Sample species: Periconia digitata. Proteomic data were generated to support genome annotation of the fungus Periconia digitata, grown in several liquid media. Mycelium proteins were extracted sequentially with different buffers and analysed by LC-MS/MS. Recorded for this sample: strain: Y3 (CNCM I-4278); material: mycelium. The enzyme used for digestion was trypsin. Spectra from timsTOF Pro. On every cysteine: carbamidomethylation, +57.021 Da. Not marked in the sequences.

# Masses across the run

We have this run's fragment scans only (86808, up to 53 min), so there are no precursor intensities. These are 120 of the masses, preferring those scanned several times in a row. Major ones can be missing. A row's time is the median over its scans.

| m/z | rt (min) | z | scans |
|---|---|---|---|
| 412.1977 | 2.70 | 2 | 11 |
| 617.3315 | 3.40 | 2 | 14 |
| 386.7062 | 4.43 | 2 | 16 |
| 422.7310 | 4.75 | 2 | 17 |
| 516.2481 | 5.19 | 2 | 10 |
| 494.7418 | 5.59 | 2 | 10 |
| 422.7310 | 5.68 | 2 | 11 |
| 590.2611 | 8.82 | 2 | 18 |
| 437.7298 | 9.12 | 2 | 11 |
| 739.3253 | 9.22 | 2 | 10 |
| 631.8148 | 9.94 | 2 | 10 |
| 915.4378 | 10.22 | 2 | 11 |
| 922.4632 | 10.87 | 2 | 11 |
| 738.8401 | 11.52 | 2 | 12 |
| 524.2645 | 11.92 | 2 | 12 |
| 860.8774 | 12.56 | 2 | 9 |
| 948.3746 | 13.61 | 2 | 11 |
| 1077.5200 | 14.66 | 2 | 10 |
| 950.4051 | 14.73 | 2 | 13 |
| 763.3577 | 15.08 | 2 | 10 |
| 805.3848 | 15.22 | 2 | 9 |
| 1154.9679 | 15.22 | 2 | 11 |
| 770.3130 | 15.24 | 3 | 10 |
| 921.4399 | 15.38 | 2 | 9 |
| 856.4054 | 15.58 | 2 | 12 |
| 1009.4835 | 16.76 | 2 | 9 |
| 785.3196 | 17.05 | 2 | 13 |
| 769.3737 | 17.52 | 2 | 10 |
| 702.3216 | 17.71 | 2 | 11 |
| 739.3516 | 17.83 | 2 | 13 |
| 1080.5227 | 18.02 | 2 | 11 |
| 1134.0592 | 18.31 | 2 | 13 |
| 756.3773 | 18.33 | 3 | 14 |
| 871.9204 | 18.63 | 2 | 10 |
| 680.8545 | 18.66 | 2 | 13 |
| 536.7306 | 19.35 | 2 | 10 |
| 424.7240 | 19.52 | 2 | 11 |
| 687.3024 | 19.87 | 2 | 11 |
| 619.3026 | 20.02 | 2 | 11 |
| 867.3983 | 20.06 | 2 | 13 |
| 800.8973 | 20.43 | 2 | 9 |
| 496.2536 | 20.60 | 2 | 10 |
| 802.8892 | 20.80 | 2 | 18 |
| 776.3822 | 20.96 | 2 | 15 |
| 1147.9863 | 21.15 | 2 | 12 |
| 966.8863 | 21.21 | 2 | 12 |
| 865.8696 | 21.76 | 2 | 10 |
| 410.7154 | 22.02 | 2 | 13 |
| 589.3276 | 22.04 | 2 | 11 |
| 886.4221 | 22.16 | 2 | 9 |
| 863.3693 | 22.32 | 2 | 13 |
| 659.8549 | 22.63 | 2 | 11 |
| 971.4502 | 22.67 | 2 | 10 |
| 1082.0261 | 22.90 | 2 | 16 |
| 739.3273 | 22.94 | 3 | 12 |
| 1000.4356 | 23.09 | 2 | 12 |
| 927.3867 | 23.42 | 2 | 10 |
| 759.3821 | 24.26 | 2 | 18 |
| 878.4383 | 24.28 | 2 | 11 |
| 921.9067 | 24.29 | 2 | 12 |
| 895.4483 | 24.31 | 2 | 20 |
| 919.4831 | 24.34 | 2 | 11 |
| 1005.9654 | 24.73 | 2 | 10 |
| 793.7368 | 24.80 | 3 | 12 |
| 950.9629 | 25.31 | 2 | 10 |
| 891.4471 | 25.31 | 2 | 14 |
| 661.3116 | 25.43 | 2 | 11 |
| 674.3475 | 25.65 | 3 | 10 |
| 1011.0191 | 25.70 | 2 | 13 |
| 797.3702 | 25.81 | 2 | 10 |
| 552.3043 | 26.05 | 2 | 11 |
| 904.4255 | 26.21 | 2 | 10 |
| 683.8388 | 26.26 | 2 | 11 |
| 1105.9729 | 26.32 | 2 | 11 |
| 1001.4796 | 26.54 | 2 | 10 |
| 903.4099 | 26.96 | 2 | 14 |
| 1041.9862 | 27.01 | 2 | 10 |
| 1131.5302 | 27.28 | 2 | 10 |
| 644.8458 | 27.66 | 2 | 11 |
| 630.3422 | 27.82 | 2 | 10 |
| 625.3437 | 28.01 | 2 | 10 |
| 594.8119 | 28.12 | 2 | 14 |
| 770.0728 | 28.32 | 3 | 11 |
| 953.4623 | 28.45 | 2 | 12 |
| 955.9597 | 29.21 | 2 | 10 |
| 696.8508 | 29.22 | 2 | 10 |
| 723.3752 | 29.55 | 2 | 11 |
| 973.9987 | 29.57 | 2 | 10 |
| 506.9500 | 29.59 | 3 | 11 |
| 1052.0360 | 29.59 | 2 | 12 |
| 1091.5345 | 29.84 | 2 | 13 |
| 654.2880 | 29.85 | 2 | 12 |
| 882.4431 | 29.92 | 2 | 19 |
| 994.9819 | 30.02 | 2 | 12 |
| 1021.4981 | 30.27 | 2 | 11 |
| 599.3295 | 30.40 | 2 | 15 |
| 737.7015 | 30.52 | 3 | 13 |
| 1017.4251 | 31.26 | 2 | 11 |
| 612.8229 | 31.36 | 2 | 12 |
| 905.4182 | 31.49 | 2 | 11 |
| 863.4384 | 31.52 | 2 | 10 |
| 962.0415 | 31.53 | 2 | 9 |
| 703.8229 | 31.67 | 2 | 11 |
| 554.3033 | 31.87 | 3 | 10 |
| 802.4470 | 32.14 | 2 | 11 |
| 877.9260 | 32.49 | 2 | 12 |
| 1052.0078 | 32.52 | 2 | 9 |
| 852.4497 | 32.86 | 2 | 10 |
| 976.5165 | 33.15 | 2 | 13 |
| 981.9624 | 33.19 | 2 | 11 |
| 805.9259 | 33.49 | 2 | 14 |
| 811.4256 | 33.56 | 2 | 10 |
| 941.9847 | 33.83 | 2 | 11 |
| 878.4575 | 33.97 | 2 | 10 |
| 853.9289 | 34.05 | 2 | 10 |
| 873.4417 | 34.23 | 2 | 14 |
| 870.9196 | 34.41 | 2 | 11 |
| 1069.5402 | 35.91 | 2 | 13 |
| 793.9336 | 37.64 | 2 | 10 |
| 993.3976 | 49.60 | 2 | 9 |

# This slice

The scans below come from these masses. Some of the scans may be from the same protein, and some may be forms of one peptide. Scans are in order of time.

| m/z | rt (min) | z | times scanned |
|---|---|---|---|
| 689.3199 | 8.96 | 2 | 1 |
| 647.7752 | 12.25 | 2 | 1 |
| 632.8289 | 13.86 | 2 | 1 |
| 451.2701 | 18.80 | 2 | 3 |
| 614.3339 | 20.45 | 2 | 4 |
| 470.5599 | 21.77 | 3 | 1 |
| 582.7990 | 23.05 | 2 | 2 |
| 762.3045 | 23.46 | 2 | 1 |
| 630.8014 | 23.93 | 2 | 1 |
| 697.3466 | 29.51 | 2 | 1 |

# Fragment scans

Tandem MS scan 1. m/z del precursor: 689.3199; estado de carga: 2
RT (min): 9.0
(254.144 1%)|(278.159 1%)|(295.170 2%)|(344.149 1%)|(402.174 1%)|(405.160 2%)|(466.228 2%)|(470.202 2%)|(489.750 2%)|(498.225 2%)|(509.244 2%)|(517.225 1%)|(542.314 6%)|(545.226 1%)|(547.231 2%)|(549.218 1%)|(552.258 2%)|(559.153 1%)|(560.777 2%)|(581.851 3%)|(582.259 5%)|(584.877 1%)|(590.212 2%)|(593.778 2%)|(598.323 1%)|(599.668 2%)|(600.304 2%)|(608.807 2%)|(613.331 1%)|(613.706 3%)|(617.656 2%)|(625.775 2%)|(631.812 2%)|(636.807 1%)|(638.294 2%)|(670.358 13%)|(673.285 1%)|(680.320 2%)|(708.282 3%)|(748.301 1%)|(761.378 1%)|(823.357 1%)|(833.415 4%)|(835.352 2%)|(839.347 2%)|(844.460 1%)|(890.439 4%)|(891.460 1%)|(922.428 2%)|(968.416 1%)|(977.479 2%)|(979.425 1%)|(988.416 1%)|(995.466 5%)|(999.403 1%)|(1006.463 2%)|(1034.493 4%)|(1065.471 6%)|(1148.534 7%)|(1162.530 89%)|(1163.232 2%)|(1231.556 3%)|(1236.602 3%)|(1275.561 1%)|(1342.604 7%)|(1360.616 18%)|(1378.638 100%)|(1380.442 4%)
Assigned peaks: 613.331 = y6, 670.358 = y7, 833.415 = y8, 890.439 = y9, 977.479 = y10, 1034.493 = y11, 1148.534 = y12, 344.149 = b3, 545.226 = b6, 708.282 = b7, 509.244 = y11-NH3++, 470.202 = b5-H2O, 680.320 = p-H2O++
Potential peptides: {"TQNGSGYGAPAQAR": "90%"}

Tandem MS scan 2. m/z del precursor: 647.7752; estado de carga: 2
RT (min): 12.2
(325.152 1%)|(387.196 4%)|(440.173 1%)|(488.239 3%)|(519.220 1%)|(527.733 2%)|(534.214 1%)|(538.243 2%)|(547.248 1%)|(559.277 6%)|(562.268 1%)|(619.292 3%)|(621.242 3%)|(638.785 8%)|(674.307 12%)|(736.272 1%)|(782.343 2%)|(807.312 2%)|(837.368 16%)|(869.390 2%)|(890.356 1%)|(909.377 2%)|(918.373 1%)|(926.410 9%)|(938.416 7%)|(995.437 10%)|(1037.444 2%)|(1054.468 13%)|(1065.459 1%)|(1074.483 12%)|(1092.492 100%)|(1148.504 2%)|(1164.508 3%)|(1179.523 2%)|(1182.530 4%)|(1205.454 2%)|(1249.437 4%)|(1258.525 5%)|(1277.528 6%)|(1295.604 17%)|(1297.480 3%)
Assigned peaks: 387.196 = y3, 488.239 = y4, 559.277 = y5, 674.307 = y6, 837.368 = y7, 938.416 = y8, 995.437 = y9, 1092.492 = y10, 1179.523 = y11, 621.242 = b6, 736.272 = b7, 807.312 = b8, 1074.483 = y10-H2O, 538.243 = y10-NH3++, 440.173 = b5-H2O, 890.356 = b9-H2O, 534.214 = PGTYD internal
Potential peptides: {"DSPGTYDATPDR": "99%"}
Likely co-fragmented peptide: IQQGSYGCLNR [z=2] - 619.292 = y5, 869.390 = y7, 926.410 = y8, 1054.468 = y9, 1182.530 = y10

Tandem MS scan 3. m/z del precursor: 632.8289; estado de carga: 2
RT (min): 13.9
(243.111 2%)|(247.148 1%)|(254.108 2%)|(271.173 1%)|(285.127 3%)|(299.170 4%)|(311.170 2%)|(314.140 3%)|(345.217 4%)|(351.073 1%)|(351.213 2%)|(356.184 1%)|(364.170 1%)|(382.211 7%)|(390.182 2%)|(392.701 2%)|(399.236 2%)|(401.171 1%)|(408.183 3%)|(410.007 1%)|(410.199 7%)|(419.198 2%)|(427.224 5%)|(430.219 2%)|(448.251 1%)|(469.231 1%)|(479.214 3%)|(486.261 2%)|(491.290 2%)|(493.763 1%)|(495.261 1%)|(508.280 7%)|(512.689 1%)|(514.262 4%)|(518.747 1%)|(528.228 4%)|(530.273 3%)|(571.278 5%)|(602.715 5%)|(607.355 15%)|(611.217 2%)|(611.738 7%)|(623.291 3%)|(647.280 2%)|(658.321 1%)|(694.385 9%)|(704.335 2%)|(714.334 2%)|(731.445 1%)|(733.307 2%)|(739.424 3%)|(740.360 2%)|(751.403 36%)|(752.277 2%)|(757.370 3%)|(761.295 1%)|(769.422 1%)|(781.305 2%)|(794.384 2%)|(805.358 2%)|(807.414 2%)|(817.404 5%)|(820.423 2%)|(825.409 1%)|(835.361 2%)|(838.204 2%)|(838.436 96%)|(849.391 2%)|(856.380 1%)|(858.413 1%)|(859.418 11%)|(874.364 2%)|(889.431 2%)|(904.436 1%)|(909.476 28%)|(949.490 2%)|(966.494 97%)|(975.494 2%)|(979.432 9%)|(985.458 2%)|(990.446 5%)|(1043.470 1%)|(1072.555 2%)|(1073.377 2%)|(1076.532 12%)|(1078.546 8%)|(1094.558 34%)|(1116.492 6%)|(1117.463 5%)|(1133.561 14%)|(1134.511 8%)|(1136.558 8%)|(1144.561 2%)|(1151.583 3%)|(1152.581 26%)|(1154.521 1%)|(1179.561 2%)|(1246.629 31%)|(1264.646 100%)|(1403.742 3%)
Assigned peaks: 508.280 = y4, 607.355 = y5, 694.385 = y6, 751.403 = y7, 838.436 = y8, 909.476 = y9, 966.494 = y10, 1094.558 = y11, 1151.583 = y12, 299.170 = b3, 427.224 = b5, 514.262 = b6, 571.278 = b7, 658.321 = b8, 757.370 = b9, 820.423 = y8-H2O, 949.490 = y10-NH3, 1076.532 = y11-H2O, 1133.561 = y12-H2O, 410.199 = b5-NH3, 740.360 = b9-NH3, 1072.555 = b12-H2O, 271.173 = a3, 399.236 = a5, 486.261 = a6
Potential peptides: {"IGQGASGSVYVAR": "99%"}

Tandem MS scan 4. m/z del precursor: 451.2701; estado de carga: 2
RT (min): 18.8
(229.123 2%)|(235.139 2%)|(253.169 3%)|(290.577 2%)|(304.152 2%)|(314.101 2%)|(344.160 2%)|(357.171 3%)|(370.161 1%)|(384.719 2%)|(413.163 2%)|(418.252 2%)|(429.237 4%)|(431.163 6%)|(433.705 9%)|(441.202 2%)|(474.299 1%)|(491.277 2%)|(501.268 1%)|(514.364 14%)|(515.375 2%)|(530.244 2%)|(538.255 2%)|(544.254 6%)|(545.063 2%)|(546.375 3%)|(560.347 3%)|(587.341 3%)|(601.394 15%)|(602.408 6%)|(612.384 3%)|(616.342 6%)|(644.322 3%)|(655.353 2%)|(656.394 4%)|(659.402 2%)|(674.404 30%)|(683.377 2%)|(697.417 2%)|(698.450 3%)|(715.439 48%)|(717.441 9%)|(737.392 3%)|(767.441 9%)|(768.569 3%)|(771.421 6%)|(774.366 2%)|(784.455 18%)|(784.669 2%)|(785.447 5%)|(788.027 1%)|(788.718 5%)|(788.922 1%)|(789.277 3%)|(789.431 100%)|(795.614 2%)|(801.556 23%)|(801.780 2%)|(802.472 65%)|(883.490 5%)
Assigned peaks: 514.364 = y4, 601.394 = y5, 715.439 = y6, 802.472 = y7, 501.268 = b5, 697.417 = y6-H2O, 784.455 = y7-H2O, 785.447 = y7-NH3
Potential peptides: {"VSNSILLR": "90%"}

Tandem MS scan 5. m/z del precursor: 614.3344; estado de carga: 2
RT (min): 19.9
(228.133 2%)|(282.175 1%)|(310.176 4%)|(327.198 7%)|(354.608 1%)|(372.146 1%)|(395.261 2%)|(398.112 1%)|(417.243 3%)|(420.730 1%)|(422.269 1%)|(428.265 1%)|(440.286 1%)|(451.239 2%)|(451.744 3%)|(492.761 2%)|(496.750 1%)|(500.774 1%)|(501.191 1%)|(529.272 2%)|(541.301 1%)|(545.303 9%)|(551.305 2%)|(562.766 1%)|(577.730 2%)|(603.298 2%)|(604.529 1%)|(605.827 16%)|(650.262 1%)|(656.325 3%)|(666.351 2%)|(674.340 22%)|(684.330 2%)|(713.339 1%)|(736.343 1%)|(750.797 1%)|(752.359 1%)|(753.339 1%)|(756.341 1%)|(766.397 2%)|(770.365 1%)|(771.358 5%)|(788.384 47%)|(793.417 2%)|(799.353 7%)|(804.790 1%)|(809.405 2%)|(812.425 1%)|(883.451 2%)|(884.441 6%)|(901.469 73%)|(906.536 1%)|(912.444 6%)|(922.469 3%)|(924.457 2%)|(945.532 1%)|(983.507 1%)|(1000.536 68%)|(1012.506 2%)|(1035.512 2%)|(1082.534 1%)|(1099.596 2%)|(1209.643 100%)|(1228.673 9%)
Assigned peaks: 417.243 = y3, 545.303 = y4, 674.340 = y5, 788.384 = y6, 901.469 = y7, 451.239 = y7++, 1000.536 = y8, 500.774 = y8++, 1099.596 = y9, 228.133 = b2, 327.198 = b3, 440.286 = b4, 656.325 = y5-H2O, 770.365 = y6-H2O, 771.358 = y6-NH3, 883.451 = y7-H2O, 884.441 = y7-NH3, 983.507 = y8-NH3, 541.301 = y9-H2O++, 310.176 = b3-NH3, 422.269 = b4-H2O, 666.351 = b6-NH3, 793.417 = b7-H2O, 922.469 = b8-H2O, 605.827 = p-NH3++, 372.146 = NEQ internal, 501.191 = NEQE internal
Potential peptides: {"QVVLNEQELR": "99%"}

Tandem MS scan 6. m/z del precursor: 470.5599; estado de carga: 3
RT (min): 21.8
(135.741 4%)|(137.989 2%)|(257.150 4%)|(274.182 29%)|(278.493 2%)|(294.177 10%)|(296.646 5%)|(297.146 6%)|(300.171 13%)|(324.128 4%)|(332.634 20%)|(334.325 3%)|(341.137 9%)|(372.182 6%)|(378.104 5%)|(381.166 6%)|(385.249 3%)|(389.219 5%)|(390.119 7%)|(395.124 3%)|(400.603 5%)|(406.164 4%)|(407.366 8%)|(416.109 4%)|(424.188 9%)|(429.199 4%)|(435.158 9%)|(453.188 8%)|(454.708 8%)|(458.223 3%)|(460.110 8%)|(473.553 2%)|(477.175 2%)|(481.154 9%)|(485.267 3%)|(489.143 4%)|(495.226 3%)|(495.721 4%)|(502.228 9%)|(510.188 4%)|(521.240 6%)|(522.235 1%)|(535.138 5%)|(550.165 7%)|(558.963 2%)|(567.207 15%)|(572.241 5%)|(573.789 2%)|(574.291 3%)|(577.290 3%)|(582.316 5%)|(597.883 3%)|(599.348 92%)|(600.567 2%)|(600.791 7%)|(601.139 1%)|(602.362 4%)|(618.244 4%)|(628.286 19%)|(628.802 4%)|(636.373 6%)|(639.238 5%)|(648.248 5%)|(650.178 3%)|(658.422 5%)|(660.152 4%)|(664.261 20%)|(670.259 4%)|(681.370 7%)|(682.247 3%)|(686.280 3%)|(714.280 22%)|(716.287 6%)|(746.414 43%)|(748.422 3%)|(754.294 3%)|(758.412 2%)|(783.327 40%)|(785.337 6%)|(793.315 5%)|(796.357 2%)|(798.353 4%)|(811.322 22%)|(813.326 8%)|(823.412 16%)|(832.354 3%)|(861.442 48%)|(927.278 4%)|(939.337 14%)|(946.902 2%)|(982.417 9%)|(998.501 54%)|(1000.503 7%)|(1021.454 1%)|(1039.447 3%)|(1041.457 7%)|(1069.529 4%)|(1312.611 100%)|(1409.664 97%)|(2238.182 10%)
Assigned peaks: 274.182 = y2, 389.219 = y3, 599.348 = y5, 300.171 = y5++, 746.414 = y6, 861.442 = y7, 998.501 = y8, 1069.529 = y9, 1312.611 = y12, 341.137 = b4, 664.261 = b7, 332.634 = b7++, 811.322 = b8, 406.164 = b8++, 1021.454 = b10, 372.182 = y3-NH3, 485.267 = y4-NH3, 582.316 = y5-NH3, 793.315 = b8-H2O, 502.228 = b10-H2O++, 1409.664 = p, 324.128 = AHD internal
Potential peptides: {"PGGEAHDFPIDVR": "99%"}

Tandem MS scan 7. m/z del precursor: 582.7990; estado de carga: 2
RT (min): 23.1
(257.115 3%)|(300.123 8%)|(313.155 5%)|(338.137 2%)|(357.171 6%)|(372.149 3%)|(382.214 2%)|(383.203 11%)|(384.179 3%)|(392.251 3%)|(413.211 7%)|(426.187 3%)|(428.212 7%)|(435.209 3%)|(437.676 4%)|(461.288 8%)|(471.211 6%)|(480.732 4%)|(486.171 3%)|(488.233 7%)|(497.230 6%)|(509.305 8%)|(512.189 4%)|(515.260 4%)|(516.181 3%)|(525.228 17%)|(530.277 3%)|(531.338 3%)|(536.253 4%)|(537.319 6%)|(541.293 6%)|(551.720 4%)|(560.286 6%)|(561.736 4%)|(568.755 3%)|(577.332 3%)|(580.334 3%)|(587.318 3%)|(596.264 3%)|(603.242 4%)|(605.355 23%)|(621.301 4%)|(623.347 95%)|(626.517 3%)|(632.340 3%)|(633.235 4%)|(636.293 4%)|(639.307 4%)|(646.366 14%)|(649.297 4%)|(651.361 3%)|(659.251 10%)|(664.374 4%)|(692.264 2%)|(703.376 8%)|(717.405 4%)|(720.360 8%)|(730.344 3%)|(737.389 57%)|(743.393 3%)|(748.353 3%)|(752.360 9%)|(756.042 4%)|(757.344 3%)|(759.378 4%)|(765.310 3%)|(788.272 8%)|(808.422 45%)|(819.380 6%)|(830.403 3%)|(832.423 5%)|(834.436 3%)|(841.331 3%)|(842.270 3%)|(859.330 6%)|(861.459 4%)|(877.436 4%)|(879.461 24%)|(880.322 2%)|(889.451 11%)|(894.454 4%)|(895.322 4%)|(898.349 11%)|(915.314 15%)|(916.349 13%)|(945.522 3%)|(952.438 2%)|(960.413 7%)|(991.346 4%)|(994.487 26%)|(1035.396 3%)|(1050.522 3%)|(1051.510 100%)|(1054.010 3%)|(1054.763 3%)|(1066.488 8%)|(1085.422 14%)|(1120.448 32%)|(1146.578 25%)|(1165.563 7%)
Assigned peaks: none
Potential peptides: unassigned

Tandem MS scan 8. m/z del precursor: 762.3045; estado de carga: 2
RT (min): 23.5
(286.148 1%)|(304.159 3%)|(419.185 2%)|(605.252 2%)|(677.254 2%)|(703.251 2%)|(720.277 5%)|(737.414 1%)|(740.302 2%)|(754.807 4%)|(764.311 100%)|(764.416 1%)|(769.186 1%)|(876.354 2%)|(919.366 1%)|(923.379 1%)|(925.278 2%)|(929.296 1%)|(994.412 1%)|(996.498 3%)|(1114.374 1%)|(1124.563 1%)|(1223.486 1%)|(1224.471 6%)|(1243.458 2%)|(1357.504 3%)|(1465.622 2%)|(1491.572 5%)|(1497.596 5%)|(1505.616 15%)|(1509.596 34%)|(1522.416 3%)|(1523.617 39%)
Assigned peaks: none
Potential peptides: not identified

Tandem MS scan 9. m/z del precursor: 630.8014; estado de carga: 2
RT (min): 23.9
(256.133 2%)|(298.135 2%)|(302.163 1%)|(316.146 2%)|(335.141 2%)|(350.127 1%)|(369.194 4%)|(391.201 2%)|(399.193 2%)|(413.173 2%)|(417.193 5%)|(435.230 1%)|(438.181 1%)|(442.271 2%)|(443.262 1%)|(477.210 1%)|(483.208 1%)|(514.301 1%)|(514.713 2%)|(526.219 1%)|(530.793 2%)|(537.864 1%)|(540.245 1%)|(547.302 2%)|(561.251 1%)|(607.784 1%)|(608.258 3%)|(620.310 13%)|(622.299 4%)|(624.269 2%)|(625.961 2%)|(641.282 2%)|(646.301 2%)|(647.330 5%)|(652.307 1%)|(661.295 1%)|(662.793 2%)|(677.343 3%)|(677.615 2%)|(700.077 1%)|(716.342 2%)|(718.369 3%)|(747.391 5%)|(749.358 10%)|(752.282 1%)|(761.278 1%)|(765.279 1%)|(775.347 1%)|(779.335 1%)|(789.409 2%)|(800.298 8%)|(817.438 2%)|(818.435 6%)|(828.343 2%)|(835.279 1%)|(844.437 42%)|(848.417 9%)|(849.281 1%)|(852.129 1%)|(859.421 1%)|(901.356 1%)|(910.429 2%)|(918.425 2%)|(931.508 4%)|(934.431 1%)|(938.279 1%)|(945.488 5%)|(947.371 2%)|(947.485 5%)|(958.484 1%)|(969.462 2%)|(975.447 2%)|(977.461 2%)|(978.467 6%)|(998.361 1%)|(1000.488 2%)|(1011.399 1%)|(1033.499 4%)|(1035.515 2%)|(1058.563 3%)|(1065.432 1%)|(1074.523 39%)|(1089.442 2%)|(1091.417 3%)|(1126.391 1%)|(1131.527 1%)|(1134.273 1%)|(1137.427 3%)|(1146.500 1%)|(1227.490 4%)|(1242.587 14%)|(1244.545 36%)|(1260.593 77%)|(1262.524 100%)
Assigned peaks: 435.230 = y3, 620.310 = y5, 749.358 = y6, 848.417 = y7, 977.461 = y8, 1074.523 = y9, 413.173 = b3, 641.282 = b5, 622.299 = p-NH3++, 1260.593 = p
Potential peptides: {"WPEVEGQYPR": "98%"}

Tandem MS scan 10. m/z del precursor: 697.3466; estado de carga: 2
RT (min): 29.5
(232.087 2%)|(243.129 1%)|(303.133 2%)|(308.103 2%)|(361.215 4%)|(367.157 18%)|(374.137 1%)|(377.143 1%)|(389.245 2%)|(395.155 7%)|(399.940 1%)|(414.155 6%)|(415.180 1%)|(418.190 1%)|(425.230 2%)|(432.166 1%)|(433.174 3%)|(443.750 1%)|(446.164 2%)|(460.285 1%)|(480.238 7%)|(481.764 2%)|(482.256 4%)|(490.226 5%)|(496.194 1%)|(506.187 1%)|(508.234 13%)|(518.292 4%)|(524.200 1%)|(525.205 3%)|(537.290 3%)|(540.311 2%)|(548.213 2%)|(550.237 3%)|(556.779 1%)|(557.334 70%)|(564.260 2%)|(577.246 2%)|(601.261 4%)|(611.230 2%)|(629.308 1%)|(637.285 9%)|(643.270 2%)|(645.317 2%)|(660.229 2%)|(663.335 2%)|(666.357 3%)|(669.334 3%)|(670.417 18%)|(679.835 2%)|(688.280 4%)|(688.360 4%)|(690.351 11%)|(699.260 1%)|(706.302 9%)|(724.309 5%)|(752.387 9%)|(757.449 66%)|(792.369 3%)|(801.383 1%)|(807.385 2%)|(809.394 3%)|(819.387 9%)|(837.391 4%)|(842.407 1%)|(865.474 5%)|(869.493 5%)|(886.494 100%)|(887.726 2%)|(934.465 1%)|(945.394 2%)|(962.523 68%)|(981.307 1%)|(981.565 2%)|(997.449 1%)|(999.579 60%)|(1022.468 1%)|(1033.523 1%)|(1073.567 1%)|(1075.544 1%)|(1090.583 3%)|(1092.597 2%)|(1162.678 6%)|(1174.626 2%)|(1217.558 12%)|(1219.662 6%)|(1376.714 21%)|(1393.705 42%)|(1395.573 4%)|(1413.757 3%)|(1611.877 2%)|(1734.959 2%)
Assigned peaks: 389.245 = y3, 518.292 = y4, 752.387 = y6, 865.474 = y7, 962.523 = y8, 481.764 = y8++, 1090.583 = y9, 432.166 = b4, 1073.567 = y9-NH3, 537.290 = y9-NH3++, 645.317 = y11-NH3++, 414.155 = b4-H2O
Potential peptides: {"SDTQPLSFEITR": "85%"}
Likely co-fragmented peptide: SSGYIESLPVSVR [z=2] - 361.215 = y3, 395.155 = b4, 460.285 = y4, 508.234 = b5, 557.334 = y5, 670.417 = y6, 724.309 = b7, 757.449 = y7, 837.391 = b8, 886.494 = y8, 999.579 = y9, 1219.662 = y11

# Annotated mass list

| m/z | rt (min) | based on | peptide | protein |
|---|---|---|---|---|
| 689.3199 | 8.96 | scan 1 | TQNGSGYGAPAQAR | non-specific serine/threonine protein kinase (A0A9W4UDE2) |
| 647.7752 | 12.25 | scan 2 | DSPGTYDATPDR | Jacalin-type lectin domain-containing protein (A0A9W4UPD7) |
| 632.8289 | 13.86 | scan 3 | IGQGASGSVYVAR | non-specific serine/threonine protein kinase (A0A9W4UDE2) |
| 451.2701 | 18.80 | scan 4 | VSNSILLR | non-specific serine/threonine protein kinase (A0A9W4UDE2) |
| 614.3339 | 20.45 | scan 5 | QVVLNEQELR | Jacalin-type lectin domain-containing protein (A0A9W4UPD7) |
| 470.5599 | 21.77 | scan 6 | PGGEAHDFPIDVR | Jacalin-type lectin domain-containing protein (A0A9W4UPD7) |
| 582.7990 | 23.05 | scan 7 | unlabelled | - |
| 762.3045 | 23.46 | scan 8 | unlabelled | - |
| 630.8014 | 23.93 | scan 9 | WPEVEGQYPR | Jacalin-type lectin domain-containing protein (A0A9W4UPD7) |
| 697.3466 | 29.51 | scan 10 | SDTQPLSFEITR | non-specific serine/threonine protein kinase (A0A9W4UDE2) |

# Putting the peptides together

- Scans 1, 3, 4 and 10: 4 peptides of non-specific serine/threonine protein kinase (PDIGIT_LOCUS6992, A0A9W4UDE2). These scans cover residues 134-141, 149-160, 453-466 and 581-593 of its 865 residues.
- Scans 2, 5, 6 and 9: 4 peptides of Jacalin-type lectin domain-containing protein (PDIGIT_LOCUS12152, A0A9W4UPD7). These scans cover residues 231-242, 568-587 and 694-706 of its 777 residues.